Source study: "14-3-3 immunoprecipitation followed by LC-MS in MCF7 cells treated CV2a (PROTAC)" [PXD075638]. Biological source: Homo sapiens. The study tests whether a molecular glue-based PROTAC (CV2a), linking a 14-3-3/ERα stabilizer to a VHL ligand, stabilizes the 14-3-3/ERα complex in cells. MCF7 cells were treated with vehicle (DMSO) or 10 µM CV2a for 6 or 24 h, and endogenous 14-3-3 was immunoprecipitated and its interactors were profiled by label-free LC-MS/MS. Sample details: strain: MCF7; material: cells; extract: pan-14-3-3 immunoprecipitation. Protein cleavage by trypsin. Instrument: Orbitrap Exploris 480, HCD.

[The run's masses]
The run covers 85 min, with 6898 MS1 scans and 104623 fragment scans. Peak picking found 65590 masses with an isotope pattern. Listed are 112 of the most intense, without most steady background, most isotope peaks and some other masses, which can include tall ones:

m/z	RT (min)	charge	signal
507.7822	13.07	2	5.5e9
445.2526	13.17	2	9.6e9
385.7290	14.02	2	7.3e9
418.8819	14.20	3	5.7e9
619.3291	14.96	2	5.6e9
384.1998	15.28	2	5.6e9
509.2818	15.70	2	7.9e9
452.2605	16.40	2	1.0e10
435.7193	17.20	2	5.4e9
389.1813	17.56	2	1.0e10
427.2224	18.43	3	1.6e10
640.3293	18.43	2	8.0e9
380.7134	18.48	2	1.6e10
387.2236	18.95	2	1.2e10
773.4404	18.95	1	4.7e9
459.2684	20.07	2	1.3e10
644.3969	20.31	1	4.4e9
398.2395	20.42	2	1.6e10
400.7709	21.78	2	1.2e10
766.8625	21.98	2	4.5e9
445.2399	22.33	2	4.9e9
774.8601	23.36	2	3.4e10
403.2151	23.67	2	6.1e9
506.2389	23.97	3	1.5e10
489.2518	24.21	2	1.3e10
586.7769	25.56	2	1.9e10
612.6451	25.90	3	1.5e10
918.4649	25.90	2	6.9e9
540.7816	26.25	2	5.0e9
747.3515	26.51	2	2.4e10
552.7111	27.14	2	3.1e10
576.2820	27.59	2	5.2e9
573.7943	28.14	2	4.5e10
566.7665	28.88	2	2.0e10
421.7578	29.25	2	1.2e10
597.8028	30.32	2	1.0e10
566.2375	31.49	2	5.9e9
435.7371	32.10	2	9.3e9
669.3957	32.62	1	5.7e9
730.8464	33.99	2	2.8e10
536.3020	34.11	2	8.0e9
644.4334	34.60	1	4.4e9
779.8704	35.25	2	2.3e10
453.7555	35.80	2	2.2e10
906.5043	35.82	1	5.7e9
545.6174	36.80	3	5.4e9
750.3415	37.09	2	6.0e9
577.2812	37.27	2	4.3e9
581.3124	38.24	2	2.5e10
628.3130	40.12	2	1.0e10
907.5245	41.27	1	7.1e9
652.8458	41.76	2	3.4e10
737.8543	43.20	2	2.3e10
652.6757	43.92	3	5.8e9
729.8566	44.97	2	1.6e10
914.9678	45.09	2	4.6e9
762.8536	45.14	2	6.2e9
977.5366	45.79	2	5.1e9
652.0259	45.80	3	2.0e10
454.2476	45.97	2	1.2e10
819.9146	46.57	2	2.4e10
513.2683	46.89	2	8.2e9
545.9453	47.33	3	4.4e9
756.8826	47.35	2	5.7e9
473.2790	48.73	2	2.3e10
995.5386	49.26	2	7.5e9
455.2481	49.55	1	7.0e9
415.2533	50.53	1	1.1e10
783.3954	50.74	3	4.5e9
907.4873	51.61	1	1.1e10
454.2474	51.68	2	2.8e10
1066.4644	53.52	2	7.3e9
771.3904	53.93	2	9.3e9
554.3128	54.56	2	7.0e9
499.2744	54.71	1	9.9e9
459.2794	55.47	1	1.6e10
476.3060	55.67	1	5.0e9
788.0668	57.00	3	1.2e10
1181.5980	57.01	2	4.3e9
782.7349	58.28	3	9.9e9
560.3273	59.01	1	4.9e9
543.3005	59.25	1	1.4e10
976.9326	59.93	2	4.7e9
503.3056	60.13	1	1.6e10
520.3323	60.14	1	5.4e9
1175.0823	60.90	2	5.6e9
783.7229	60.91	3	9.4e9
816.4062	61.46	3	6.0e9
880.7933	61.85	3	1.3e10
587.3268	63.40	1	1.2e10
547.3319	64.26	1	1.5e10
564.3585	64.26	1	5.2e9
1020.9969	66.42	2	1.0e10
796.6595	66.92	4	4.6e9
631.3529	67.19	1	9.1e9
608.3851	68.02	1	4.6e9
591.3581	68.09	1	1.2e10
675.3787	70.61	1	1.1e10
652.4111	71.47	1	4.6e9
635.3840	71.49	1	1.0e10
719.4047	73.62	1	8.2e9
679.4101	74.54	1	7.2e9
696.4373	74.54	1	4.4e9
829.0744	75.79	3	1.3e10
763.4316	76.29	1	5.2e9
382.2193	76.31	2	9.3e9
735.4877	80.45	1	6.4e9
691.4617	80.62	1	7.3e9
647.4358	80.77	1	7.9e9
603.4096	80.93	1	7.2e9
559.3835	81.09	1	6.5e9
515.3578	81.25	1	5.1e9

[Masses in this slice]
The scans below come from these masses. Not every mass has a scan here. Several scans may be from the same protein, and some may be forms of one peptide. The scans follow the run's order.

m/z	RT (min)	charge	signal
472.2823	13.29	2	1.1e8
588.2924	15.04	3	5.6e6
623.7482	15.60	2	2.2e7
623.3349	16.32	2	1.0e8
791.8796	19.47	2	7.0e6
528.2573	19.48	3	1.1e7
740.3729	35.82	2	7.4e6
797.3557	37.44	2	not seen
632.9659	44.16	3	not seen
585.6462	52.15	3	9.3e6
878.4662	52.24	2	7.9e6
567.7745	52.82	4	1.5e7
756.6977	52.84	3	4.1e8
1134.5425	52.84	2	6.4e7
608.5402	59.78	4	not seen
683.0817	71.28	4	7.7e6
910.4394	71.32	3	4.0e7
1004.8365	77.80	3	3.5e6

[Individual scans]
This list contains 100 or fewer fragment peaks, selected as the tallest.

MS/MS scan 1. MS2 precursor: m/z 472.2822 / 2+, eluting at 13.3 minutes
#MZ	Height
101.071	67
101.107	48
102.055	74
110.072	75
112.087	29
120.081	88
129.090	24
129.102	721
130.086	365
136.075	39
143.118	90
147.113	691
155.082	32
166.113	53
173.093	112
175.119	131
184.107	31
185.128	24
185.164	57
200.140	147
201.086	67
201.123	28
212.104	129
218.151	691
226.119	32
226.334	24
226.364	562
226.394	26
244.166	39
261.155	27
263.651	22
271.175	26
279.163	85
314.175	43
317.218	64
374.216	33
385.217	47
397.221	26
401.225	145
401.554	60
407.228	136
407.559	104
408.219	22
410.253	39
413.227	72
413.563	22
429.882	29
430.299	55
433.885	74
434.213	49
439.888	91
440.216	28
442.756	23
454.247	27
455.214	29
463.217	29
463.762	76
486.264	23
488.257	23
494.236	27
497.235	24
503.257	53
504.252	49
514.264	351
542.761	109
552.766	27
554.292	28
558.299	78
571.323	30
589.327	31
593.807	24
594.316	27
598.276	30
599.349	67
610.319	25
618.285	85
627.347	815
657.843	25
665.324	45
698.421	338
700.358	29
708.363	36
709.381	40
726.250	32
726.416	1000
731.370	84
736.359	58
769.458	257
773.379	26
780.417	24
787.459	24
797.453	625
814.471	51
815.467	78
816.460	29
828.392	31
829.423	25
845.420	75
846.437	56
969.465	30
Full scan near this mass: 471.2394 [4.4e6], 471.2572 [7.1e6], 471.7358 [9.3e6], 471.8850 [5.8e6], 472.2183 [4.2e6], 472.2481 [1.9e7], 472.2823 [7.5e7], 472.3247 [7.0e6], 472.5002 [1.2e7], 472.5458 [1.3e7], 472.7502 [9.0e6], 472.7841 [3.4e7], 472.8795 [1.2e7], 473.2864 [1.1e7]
Plausible peptides:
* RVEELVAK (prob. 0.99)
Labelled peaks: 101.11 (Imm-K) | 102.06 (Imm-E) | 112.09 (Imm-R-17) | 129.10 (y1-18) | 130.09 (y1-17) | 147.11 (y1) | 200.14 (y2-18) | 201.12 (y2-17) | 218.15 (y2) | 271.18 (y5-18^2) | 314.18 (b5^2) | 317.22 (y3) | 385.22 (b3) | 430.30 (y4) | 486.26 (a4) | 497.24 (b4-17) | 514.26 (b4) | 599.35 (a5) | 610.32 (b5-17) | 627.35 (b5) | 698.42 (a6) | 709.38 (b6-17) | 726.42 (b6) | 769.46 (a7) | 780.42 (b7-17) | 787.46 (y7) | 797.45 (b7)

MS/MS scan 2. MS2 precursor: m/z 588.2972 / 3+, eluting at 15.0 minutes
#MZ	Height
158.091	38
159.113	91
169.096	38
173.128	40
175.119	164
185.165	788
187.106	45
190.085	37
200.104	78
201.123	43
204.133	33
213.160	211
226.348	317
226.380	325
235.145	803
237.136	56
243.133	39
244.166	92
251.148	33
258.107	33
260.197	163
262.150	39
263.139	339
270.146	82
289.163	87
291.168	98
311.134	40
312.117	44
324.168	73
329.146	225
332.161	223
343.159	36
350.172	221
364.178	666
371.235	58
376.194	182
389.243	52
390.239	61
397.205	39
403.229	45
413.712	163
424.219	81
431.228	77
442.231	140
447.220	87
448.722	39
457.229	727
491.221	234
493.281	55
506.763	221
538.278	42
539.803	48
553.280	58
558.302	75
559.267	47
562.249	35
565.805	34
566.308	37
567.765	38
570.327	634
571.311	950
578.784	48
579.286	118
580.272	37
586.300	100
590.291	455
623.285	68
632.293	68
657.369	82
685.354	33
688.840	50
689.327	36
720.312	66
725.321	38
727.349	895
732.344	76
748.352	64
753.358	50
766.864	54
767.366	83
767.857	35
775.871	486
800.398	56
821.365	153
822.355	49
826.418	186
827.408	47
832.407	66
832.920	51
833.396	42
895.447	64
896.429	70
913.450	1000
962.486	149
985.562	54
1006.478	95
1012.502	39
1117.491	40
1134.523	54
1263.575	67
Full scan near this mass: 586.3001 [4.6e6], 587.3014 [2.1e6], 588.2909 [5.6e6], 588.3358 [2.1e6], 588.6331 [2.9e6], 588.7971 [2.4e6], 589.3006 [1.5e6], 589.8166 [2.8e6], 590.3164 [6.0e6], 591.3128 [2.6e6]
Plausible peptides:
* VISSIEQK(+57.02)TSADGNEK (prob. 0.90)
Labelled peaks: 185.17 (a2) | 213.16 (b2) | 447.22 (y4) | 559.27 (y10-17^2) | 562.25 (y5) | 565.81 (b10^2) | 566.31 (b10^2 M+1) | 567.77 (y10^2) | 623.29 (y11-18^2) | 632.29 (y11^2) | 688.84 (y12^2) | 720.31 (y7) | 732.34 (y13^2) | 766.86 (y14-18^2) | 767.37 (y14-17^2) | 775.87 (y14^2) | 821.37 (y8) | 832.41 (y15^2) | 1006.48 (y9) | 1117.49 (y10-17) | 1134.52 (y10) | 1263.58 (y11)

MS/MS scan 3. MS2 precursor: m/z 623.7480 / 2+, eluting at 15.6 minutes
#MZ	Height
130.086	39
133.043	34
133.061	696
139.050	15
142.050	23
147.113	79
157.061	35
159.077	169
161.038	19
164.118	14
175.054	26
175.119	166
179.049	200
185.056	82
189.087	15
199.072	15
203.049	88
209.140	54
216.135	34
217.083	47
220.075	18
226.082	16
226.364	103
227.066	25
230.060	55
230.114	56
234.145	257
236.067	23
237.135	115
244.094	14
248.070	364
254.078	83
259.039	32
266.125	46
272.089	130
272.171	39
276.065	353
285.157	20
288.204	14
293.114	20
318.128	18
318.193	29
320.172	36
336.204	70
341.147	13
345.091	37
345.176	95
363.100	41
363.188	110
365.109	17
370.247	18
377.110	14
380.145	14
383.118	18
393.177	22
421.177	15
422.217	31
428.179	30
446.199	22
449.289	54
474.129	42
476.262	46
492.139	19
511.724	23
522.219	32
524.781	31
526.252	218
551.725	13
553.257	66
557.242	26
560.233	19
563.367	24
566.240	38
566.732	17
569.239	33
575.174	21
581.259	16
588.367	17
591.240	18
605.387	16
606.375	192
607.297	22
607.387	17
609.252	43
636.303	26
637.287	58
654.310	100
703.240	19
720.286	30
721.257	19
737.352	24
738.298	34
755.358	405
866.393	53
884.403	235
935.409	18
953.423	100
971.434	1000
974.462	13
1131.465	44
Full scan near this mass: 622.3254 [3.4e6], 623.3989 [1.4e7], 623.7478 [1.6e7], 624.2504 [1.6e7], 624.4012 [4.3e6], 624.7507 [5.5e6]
Plausible peptides:
* N(+0.98)C(+57.02)SETQYESK (prob. 0.99)
Labelled peaks: 130.09 (y1-17) | 133.04 (Imm-C(cam)) | 147.11 (y1) | 189.09 (int. SE-28) | 199.07 (int. SE-18) | 216.14 (y2-18) | 217.08 (int. SE) | 230.11 (int. TQ) | 234.15 (y2) | 248.07 (a2) | 259.04 (b2-17) | 276.07 (b2) | 293.11 (int. YE) | 318.13 (int. SET) | 345.09 (b3-18) | 345.18 (y3-18) | 363.10 (b3) | 363.19 (y3) | 380.15 (int. YES) | 393.18 (int. TQY) | 474.13 (b4-18) | 492.14 (b4) | 522.22 (int. ETQY) | 526.25 (y4) | 566.24 (y9^2) | 575.17 (b5-18) | 636.30 (y5-18) | 637.29 (y5-17) | 654.31 (y5) | 703.24 (b6-18) | 737.35 (y6-18) | 755.36 (y6) | 866.39 (y7-18) | 884.40 (y7) | 953.42 (y8-18) | 971.43 (y8) | 1131.47 (y9)

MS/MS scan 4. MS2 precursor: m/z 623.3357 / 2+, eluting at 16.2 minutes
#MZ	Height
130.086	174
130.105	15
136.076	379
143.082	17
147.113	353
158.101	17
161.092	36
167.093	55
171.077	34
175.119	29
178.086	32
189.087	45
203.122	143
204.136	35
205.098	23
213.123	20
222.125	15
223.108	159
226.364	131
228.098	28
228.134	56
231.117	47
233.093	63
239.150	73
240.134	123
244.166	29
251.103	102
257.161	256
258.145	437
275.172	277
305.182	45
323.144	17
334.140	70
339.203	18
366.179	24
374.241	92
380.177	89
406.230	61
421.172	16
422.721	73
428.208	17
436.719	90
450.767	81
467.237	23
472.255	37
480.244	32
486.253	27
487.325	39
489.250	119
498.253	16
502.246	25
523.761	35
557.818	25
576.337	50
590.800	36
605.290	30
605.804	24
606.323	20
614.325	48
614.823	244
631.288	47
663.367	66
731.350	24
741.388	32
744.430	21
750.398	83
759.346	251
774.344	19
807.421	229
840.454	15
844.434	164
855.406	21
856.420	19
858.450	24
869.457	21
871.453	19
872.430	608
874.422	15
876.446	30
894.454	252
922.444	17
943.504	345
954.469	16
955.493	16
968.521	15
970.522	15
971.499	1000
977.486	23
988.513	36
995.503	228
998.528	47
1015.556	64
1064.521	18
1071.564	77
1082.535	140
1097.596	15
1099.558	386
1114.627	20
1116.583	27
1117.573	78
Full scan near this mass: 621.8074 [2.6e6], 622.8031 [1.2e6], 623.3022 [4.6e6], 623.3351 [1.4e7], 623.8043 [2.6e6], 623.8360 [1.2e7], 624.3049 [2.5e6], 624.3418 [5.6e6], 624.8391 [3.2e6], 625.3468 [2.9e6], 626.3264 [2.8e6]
Plausible peptides:
* MVDREQLVQK (prob. 0.99)
Labelled peaks: 130.09 (y1-17) | 147.11 (y1) | 203.12 (a2) | 228.13 (int. VQ) | 231.12 (b2) | 257.16 (y2-18) | 258.15 (y2-17) | 275.17 (y2) | 374.24 (y3) | 380.18 (b6^2) | 428.21 (b7-17^2) | 436.72 (b7^2) | 450.77 (y7^2) | 486.25 (b8^2) | 487.33 (y4) | 502.25 (b4) | 557.82 (y9^2) | 614.33 (p-18^2) | 614.82 (p-17^2) | 631.29 (b5) | 731.35 (a6) | 744.43 (y6) | 759.35 (b6) | 844.43 (a7) | 855.41 (b7-17) | 872.43 (b7) | 943.50 (a8) | 954.47 (b8-17) | 971.50 (b8) | 998.53 (y8-17) | 1015.56 (y8) | 1071.56 (a9) | 1082.54 (b9-17) | 1097.60 (y9-17) | 1099.56 (b9) | 1114.63 (y9)

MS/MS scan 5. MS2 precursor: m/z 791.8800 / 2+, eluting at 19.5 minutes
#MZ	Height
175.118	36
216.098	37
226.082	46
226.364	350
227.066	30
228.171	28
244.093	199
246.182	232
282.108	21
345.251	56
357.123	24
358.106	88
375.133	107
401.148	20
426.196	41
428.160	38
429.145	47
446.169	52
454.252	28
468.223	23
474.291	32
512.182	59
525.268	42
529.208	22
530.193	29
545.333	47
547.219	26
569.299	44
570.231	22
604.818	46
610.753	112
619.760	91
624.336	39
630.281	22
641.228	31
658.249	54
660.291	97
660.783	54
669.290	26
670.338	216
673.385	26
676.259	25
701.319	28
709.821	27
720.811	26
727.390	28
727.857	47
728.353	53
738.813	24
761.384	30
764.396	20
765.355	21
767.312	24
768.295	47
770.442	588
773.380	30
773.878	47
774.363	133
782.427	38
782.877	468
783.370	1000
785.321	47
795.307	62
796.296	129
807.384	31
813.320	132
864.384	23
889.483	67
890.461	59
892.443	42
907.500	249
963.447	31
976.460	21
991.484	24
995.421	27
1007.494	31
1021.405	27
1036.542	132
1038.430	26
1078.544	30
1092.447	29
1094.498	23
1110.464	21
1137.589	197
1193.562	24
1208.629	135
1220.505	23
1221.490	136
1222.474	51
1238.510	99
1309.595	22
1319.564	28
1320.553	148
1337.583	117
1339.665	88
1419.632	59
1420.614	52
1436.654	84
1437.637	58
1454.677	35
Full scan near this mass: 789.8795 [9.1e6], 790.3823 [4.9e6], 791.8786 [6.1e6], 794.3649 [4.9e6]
Plausible peptides:
* QDMATEHPQAEVVK (prob. 0.99)
Labelled peaks: 216.10 (a2) | 226.08 (b2-18) | 227.07 (b2-17) | 228.17 (y2-18) | 244.09 (b2) | 246.18 (y2) | 345.25 (y3) | 357.12 (b3-18) | 358.11 (b3-17) | 375.13 (b3) | 426.20 (int. PQAE) | 428.16 (b4-18) | 429.15 (b4-17) | 446.17 (b4) | 454.25 (y8^2) | 474.29 (y4) | 525.27 (int. PQAEV) | 529.21 (b5-18) | 530.19 (b5-17) | 545.33 (y5) | 547.22 (b5) | 569.30 (y10^2) | 604.82 (y11^2) | 610.75 (b11-18^2) | 619.76 (b11^2) | 624.34 (int. PQAEVV) | 658.25 (b6-18) | 660.29 (b12-18^2) | 660.78 (b12-17^2) | 669.29 (b12^2) | 670.34 (y12^2) | 673.39 (y6) | 676.26 (b6) | 709.82 (b13-18^2) | 727.86 (y13^2) | 728.35 (y13^2 M+1) | 770.44 (y7) | 782.88 (p-18^2) | 783.37 (p-17^2) | 785.32 (a7) | 795.31 (b7-18) | 796.30 (b7-17) | 813.32 (b7) | 889.48 (y8-18) | 907.50 (y8) | 1021.41 (b9-17) | 1036.54 (y9) | 1038.43 (b9) | 1092.45 (b10-17) | 1137.59 (y10) | 1208.63 (y11) | 1220.51 (b11-18) | 1221.49 (b11-17) | 1238.51 (b11) | 1319.56 (b12-18) | 1320.55 (b12-17) | 1337.58 (b12) | 1339.67 (y12) | 1419.63 (b13-17) | 1436.65 (b13)

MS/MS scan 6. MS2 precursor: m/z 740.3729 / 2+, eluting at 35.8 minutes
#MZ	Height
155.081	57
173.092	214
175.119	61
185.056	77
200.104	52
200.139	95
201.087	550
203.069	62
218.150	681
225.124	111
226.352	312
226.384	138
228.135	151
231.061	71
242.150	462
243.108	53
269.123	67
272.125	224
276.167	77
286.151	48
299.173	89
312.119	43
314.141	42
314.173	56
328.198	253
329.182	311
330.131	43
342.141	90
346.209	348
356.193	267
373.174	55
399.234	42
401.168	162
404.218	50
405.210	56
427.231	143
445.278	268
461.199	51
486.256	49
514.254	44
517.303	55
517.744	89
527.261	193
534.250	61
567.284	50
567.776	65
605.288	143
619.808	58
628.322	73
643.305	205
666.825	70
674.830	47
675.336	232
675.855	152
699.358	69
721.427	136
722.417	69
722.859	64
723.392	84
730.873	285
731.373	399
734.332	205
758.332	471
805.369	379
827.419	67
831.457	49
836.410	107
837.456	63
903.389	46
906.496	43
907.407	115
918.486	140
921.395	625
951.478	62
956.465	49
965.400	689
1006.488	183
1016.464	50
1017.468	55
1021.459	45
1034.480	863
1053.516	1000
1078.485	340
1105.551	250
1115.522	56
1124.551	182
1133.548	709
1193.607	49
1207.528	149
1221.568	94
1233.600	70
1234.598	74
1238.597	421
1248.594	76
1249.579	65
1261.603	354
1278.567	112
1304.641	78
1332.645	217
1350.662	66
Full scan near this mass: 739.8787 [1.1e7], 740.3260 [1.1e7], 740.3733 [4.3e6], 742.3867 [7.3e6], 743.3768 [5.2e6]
Plausible peptides:
* IQNAPEQAC(+57.02)HLAK (prob. 0.99)
Labelled peaks: 200.14 (y2-18) | 218.15 (y2) | 225.12 (b2-17) | 242.15 (b2) | 328.20 (a3) | 356.19 (b3) | 399.23 (a4) | 427.23 (b4) | 527.26 (y9^2) | 619.81 (y11^2) | 628.32 (y5) | 674.83 (y12-18^2) | 699.36 (y6) | 731.37 (p-18^2) | 827.42 (y7) | 956.47 (y8) | 1053.52 (y9) | 1124.55 (y10) | 1221.57 (y11-17) | 1238.60 (y11)
Probably mixed in: EREIDDYIVQAK, 2+, precursor 739.88. Ions: 286.15 (b2) | 346.21 (y3) | 445.28 (y4) | 643.31 (b5) | 721.43 (y6) | 758.33 (b6) | 921.40 (b7) | 951.48 (y8) | 1034.48 (b8) | 1133.55 (b9) | 1193.61 (y10) | 1261.60 (b10) | 1332.65 (b11)

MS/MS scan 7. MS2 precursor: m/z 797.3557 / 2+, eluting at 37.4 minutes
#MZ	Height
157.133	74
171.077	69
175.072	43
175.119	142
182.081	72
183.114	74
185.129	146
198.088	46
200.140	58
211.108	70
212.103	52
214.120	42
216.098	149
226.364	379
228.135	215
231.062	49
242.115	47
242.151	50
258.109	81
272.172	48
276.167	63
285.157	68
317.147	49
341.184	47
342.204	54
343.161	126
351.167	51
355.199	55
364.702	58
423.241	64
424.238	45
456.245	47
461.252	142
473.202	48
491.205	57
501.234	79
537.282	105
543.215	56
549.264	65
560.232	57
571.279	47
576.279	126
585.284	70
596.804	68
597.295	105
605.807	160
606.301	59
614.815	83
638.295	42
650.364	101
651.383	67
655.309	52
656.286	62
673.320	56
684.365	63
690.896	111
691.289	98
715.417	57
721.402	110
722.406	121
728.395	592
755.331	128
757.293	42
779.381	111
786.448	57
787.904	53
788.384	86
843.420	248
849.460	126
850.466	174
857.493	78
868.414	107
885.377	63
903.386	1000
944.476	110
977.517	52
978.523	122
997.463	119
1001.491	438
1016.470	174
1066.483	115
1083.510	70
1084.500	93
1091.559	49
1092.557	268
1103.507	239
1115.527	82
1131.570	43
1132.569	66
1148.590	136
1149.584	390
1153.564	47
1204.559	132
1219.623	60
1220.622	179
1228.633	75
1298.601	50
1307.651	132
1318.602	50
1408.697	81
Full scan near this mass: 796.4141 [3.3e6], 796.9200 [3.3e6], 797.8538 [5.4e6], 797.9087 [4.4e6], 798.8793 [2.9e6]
Plausible peptides:
* SSTNTSLPDDN(+0.98)GAWK (prob. 0.99)
Labelled peaks: 175.07 (b2) | 258.11 (b3-18) | 317.15 (int. TNT) | 461.25 (y4) | 473.20 (b5-18) | 491.21 (b5) | 560.23 (b6-18) | 576.28 (y5) | 673.32 (b7-18) | 788.38 (b8) | 903.39 (y8) | 1016.47 (y9) | 1103.51 (y10) | 1204.56 (y11) | 1318.60 (y12)

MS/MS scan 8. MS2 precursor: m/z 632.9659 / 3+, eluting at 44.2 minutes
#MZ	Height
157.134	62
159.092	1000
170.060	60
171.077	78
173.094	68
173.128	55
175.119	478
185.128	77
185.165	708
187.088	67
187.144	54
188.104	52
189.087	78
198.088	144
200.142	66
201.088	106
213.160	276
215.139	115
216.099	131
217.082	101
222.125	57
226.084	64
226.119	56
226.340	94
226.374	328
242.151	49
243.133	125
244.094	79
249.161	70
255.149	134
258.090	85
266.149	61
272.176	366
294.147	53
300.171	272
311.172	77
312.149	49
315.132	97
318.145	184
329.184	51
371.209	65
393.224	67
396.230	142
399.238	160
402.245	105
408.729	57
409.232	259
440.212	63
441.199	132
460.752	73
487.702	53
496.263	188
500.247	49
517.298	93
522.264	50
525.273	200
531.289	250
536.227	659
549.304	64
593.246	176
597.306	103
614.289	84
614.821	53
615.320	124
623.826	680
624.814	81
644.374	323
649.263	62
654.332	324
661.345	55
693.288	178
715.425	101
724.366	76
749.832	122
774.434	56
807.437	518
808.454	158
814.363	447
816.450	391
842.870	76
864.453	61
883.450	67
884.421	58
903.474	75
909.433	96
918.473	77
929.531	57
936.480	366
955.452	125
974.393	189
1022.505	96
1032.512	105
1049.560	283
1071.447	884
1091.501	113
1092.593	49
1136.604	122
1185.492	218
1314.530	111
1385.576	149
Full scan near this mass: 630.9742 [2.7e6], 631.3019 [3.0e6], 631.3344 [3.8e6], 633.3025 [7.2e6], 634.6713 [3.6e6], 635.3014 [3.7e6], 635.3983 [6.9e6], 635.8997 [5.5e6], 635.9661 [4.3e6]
Plausible peptides:
* VLWLAENPC(+57.02)C(+57.02)GTSPHR (prob. 0.99)
Labelled peaks: 157.13 (int. LA-28) | 159.09 (Imm-W) | 171.08 (int. TS-18) | 173.09 (int. AE-28) | 175.12 (y1) | 185.13 (int. LA) | 185.17 (a2) | 189.09 (int. TS) | 201.09 (int. AE) | 213.16 (b2) | 226.08 (int. EN-18) | 244.09 (int. EN) | 258.09 (int. PC(+57.02)) | 272.18 (int. LW-28) | 300.17 (int. LW) | 315.13 (int. AEN) | 371.21 (int. WLA) | 399.24 (b3) | 409.23 (y3) | 487.70 (y8^2) | 496.26 (y4) | 500.25 (int. WLAE) | 536.23 (y9^2) | 593.25 (y10^2) | 597.31 (y5) | 649.26 (y11-17^2) | 654.33 (y6) | 693.29 (y12^2) | 749.83 (y13^2) | 814.36 (y7) | 842.87 (y14^2) | 974.39 (y8) | 1071.45 (y9) | 1185.49 (y10) | 1314.53 (y11) | 1385.58 (y12)
Probably mixed in: QSLEYLEQVR, 2+, precursor 632.83. Ions: 216.10 (b2) | 329.18 (b3) | 402.25 (y3) | 531.29 (y4) | 644.37 (y5) | 807.44 (y6) | 936.48 (y7) | 1049.56 (y8)

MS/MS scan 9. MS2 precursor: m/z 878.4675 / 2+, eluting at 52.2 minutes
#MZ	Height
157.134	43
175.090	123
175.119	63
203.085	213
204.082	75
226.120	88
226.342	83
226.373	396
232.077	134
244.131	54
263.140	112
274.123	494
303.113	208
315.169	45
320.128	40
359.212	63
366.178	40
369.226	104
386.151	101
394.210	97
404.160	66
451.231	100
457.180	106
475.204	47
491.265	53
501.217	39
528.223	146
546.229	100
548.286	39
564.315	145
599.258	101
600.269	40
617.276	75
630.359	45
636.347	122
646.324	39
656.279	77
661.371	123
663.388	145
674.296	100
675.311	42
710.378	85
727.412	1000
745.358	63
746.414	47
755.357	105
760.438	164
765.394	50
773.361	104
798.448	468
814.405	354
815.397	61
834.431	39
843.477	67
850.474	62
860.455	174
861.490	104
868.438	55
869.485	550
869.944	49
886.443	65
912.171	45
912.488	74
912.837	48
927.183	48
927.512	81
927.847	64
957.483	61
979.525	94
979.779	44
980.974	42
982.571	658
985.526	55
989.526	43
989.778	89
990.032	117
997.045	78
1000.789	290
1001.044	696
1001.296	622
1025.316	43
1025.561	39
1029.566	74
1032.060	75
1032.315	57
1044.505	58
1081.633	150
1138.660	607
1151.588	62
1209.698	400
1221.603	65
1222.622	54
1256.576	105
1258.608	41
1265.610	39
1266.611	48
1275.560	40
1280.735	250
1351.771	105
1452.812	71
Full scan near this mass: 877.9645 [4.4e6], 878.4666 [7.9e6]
Plausible peptides:
* C(+57.02)AATAAAGVLAAPPALSSR via the M+1 peak (prob. 0.99)
Labelled peaks: 175.12 (y1) | 204.08 (a2) | 226.12 (int. AAT-18) | 232.08 (b2) | 244.13 (int. AAT) | 303.11 (b3) | 315.17 (int. AATA) | 386.15 (b4-18) | 404.16 (b4) | 528.22 (b6-18) | 546.23 (b6) | 599.26 (b7-18) | 617.28 (b7) | 630.36 (y6) | 656.28 (b8-18) | 674.30 (b8) | 710.38 (y7-17) | 727.41 (y7) | 755.36 (b9-18) | 773.36 (b9) | 798.45 (y8) | 868.44 (b10-18) | 869.49 (y9) | 886.44 (b10) | 957.48 (b11) | 982.57 (y10) | 1081.63 (y11) | 1138.66 (y12) | 1209.70 (y13) | 1222.62 (b14) | 1280.74 (y14) | 1351.77 (y15) | 1452.81 (y16)

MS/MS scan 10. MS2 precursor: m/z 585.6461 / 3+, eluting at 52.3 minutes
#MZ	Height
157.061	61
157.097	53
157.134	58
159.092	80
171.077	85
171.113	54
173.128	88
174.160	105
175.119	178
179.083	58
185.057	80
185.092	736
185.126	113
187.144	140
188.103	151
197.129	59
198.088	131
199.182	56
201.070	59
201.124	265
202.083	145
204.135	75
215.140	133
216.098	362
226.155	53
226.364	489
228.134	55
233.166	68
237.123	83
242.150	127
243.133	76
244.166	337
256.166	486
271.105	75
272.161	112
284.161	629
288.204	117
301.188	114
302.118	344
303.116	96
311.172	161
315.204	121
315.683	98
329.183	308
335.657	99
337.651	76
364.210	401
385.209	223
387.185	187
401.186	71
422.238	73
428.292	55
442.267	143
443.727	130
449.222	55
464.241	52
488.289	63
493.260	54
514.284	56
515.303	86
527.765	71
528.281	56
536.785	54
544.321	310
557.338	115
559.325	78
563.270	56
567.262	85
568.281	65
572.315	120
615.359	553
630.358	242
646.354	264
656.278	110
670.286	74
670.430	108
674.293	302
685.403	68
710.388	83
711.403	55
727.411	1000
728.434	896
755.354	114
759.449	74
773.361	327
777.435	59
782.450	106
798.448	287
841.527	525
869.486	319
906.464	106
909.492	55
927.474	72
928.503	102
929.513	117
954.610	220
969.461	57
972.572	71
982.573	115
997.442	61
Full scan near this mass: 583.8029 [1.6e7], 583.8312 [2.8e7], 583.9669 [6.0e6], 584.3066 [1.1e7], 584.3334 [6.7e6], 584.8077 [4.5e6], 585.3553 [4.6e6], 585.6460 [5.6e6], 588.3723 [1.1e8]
Plausible peptides:
* C(+57.02)AATAAAGVLAAPPALSSR (prob. 0.90)
Labelled peaks: 175.12 (y1) | 228.13 (int. AGV) | 256.17 (int. LAA) | 272.16 (int. ALS) | 303.12 (b3) | 315.68 (y6^2) | 364.21 (y7^2) | 630.36 (y6) | 656.28 (b8-18) | 674.29 (b8) | 710.39 (y7-17) | 727.41 (y7) | 755.35 (b9-18) | 773.36 (b9) | 798.45 (y8) | 869.49 (y9) | 982.57 (y10)

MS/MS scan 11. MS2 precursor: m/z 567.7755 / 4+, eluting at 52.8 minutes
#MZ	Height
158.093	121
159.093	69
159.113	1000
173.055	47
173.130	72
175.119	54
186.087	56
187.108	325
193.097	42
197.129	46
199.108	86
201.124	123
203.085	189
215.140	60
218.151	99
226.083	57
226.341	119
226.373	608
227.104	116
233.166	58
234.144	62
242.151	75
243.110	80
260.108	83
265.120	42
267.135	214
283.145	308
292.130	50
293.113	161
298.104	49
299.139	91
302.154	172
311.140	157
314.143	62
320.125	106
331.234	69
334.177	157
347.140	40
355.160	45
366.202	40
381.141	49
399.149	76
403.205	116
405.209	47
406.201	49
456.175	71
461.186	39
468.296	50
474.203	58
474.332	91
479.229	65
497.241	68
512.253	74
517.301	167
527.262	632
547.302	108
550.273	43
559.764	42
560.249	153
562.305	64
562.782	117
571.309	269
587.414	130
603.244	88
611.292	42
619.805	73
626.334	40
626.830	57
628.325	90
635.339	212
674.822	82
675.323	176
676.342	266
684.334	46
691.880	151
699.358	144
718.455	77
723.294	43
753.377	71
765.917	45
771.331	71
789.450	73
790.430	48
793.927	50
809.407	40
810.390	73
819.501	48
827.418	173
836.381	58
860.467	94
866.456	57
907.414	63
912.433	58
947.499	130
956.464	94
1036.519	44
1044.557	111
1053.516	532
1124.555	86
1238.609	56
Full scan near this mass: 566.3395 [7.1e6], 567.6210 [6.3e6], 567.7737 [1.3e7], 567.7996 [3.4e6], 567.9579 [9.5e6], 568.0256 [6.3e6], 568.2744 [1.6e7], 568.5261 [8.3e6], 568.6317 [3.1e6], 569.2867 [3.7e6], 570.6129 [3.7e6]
Relative to scan 6, the neutral mass is about 788.34 Da heavier. Shared peaks include scan 6's y6, y7, y8, y9, y9^2, y10, y11 and y11^2.
Plausible peptides:
* SVFYYEIQNAPEQAC(+57.02)HLAK (prob. 0.99)
Labelled peaks: 159.11 (a2) | 187.11 (b2) | 201.12 (y2-17) | 218.15 (y2) | 331.23 (y3) | 334.18 (b3) | 355.16 (int. PEQ) | 406.20 (int. YEI) | 456.18 (int. YYE) | 468.30 (y4) | 474.20 (int. FYY) | 479.23 (b4-18) | 497.24 (b4) | 527.26 (y9^2) | 562.78 (y10^2) | 603.24 (int. FYYE) | 611.29 (y5-17) | 619.81 (y11^2) | 628.33 (y5) | 674.82 (y12-18^2) | 675.32 (y12-17^2) | 699.36 (y6) | 723.29 (int. PEQAC(+57.02)H) | 771.33 (b6-18) | 810.39 (y7-17) | 827.42 (y7) | 956.46 (y8) | 1053.52 (y9) | 1124.56 (y10) | 1238.61 (y11)

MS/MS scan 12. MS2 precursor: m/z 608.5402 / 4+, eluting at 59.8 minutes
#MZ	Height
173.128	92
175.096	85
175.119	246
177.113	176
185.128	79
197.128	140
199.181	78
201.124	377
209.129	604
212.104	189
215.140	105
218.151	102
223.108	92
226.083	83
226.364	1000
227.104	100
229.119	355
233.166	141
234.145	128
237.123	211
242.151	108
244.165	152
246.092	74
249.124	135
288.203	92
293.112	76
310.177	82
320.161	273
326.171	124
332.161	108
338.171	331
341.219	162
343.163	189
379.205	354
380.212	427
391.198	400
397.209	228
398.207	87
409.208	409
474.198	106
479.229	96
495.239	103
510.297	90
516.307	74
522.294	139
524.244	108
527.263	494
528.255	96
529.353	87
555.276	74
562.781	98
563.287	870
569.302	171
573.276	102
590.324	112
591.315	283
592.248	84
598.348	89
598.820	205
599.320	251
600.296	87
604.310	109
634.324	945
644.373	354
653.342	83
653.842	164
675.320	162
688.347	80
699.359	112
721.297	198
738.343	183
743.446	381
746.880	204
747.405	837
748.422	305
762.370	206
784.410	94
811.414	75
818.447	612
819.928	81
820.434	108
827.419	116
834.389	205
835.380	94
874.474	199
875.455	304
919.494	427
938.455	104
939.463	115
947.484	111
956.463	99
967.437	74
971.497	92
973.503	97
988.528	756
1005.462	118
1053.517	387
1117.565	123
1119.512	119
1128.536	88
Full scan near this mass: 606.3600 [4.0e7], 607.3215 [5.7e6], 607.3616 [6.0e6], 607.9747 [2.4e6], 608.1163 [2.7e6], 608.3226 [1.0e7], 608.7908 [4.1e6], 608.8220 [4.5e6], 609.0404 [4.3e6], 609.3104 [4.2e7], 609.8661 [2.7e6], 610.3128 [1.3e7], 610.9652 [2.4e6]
Relative to scan 11, the neutral mass is about 163.06 Da heavier. The peaks in common include that scan's y2, y6, y7, y8, y9, y9^2 and y10^2.
Plausible peptides:
* YSVFYYEIQNAPEQAC(+57.02)HLAK (prob. 0.90)
Labelled peaks: 201.12 (y2-17) | 218.15 (y2) | 223.11 (a2) | 332.16 (b3-18) | 479.23 (b4-18) | 527.26 (y9^2) | 562.78 (y10^2) | 675.32 (y12-17^2) | 699.36 (y6) | 827.42 (y7) | 938.46 (y8-18) | 939.46 (y8-18 M+1) | 956.46 (y8) | 1053.52 (y9)

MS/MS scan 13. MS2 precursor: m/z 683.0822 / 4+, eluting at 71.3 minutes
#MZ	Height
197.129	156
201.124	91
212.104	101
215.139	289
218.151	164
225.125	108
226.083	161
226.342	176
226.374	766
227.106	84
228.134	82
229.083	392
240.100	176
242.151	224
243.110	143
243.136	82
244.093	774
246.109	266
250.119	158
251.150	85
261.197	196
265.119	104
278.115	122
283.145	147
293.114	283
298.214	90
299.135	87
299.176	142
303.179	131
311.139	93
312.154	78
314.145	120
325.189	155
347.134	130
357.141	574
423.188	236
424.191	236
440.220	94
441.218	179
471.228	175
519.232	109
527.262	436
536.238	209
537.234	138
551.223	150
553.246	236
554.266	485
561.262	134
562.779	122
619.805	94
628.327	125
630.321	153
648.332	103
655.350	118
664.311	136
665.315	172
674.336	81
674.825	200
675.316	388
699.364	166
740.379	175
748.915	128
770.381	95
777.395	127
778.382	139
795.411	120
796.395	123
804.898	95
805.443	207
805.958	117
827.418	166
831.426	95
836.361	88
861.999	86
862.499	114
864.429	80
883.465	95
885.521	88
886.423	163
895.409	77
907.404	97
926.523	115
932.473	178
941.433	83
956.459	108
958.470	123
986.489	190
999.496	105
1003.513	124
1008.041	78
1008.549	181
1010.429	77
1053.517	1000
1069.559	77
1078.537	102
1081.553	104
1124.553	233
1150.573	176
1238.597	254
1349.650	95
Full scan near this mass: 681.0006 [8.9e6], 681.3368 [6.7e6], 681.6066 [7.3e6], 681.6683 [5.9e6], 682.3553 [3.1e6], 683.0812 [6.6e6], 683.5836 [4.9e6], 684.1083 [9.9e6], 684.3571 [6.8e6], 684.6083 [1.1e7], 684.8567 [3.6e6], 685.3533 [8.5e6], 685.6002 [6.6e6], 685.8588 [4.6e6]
Relative to scan 12, this peptide measures about 298.17 Da heavier. Recurring here: that scan's y2, y6, y7, y8, y9, y9^2 and y10^2.
Plausible peptides:
* ALNYSVFYYEIQNAPEQAC(+57.02)HLAK (prob. 0.99)
Labelled peaks: 201.12 (y2-17) | 218.15 (y2) | 299.18 (b3) | 314.15 (int. QNA) | 527.26 (y9^2) | 554.27 (y10-17^2) | 562.78 (y10^2) | 619.81 (y11^2) | 628.33 (y5) | 630.32 (b6-18) | 648.33 (b6) | 674.83 (y12-18^2) | 675.32 (y12-17^2) | 699.36 (y6) | 740.38 (y13^2) | 777.40 (b7-18) | 778.38 (b7-17) | 795.41 (b7) | 796.40 (y14-17^2) | 804.90 (y14^2) | 827.42 (y7) | 886.42 (y15^2) | 941.43 (b8-17) | 956.46 (y8) | 958.47 (b8) | 1053.52 (y9) | 1124.55 (y10) | 1238.60 (y11) | 1349.65 (y12-17)

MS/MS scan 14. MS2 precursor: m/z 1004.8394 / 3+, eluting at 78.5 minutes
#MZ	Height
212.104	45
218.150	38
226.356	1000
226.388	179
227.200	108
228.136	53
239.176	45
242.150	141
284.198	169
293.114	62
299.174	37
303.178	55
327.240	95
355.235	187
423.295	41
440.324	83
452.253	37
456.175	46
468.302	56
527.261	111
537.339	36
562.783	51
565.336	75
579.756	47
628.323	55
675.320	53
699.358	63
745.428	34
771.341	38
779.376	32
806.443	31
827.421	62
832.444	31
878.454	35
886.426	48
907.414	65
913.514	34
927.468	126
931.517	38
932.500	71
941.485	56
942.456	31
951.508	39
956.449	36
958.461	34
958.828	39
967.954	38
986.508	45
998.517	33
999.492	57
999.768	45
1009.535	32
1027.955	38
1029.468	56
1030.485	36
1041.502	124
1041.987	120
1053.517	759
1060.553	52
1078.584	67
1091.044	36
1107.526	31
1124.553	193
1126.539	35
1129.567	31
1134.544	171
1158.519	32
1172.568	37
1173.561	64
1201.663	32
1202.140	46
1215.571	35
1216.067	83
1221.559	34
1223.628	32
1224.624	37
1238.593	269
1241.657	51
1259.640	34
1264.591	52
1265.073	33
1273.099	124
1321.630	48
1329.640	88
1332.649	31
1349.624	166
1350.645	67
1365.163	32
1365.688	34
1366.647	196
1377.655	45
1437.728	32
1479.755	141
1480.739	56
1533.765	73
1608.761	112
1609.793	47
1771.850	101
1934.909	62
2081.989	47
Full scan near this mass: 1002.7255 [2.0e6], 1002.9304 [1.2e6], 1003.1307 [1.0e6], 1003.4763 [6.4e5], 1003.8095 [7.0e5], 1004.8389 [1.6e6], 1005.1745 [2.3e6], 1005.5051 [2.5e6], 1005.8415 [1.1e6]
Against scan 13, this peptide measures about 283.20 Da heavier. Shared peaks include scan 13's y7, y8, y9, y9^2, y10, y10^2, y11 and y15^2. Moved by the same mass: that scan's b6 to 931.52 (b9 here), b7 to 1078.58 (b10 here), b8 to 1241.66 (b11 here).
Plausible peptides:
* LGLALNYSVFYYEIQNAPEQAC(+57.02)HLAK (prob. 0.99)
Labelled peaks: 218.15 (y2) | 228.14 (int. LN) | 242.15 (int. IQ) | 284.20 (b3) | 293.11 (int. YE) | 299.17 (int. ALN) | 327.24 (a4) | 355.24 (b4) | 456.18 (int. YYE) | 468.30 (y4) | 527.26 (y9^2) | 562.78 (y10^2) | 565.34 (b6-17) | 628.32 (y5) | 675.32 (y12-17^2) | 699.36 (y6) | 745.43 (b7) | 827.42 (y7) | 832.44 (b8) | 886.43 (y15^2) | 913.51 (b9-18) | 931.52 (b9) | 956.45 (y8) | 967.95 (y16^2) | 1041.50 (y17^2) | 1053.52 (y9) | 1078.58 (b10) | 1091.04 (y18^2) | 1107.53 (y10-17) | 1124.55 (y10) | 1134.54 (y19^2) | 1216.07 (y20^2) | 1221.56 (y11-17) | 1223.63 (b11-18) | 1224.62 (b11-17) | 1238.59 (y11) | 1241.66 (b11) | 1264.59 (y21-17^2) | 1273.10 (y21^2) | 1329.64 (y22^2) | 1332.65 (b23-18^2) | 1349.62 (y12-17) | 1365.16 (y23^2) | 1366.65 (y12) | 1479.76 (y13) | 1533.77 (b13) | 1608.76 (y14) | 1771.85 (y15) | 1934.91 (y16) | 2081.99 (y17)

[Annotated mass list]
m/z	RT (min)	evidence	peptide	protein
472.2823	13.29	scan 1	RVEELVAK	ARGLU1
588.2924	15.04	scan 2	VISSIEQK(+57.02)TSADGNEK	YWHAG
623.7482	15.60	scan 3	N(+0.98)C(+57.02)SETQYESK	YWHAG
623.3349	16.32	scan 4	MVDREQLVQK	YWHAG
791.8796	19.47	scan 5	QDMATEHPQAEVVK	NKTR
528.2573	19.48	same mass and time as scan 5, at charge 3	QDMATEHPQAEVVK	NKTR
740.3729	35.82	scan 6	IQNAPEQAC(+57.02)HLAK	YWHAG
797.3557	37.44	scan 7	SSTNTSLPDDN(+0.98)GAWK	NKTR
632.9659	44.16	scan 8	VLWLAENPC(+57.02)C(+57.02)GTSPHR	CFAP410
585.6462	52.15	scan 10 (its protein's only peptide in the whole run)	C(+57.02)AATAAAGVLAAPPALSSR	ENTREP1 (rests on one peptide)
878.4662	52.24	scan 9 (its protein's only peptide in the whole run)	C(+57.02)AATAAAGVLAAPPALSSR via the M+1 peak	ENTREP1 (rests on one peptide)
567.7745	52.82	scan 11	SVFYYEIQNAPEQAC(+57.02)HLAK	YWHAG
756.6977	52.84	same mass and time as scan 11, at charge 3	SVFYYEIQNAPEQAC(+57.02)HLAK	YWHAG
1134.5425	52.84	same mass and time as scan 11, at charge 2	SVFYYEIQNAPEQAC(+57.02)HLAK	YWHAG
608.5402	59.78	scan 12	YSVFYYEIQNAPEQAC(+57.02)HLAK	YWHAG
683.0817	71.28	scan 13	ALNYSVFYYEIQNAPEQAC(+57.02)HLAK	YWHAG
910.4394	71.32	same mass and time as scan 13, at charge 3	ALNYSVFYYEIQNAPEQAC(+57.02)HLAK	YWHAG
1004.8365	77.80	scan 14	LGLALNYSVFYYEIQNAPEQAC(+57.02)HLAK	YWHAG

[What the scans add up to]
- Scans 2, 3, 4, 6, 11, 12, 13 and 14: 8 peptides of 14-3-3 protein gamma (YWHAG, P61981). These scans cover residues 1-10, 62-77, 111-120 and 173-198 of its 247 residues.
- Scans 5 and 7: 2 peptides of NK-tumor recognition protein (NKTR, P30414). These scans cover residues 935-949 and 1164-1177 of its 1462 residues.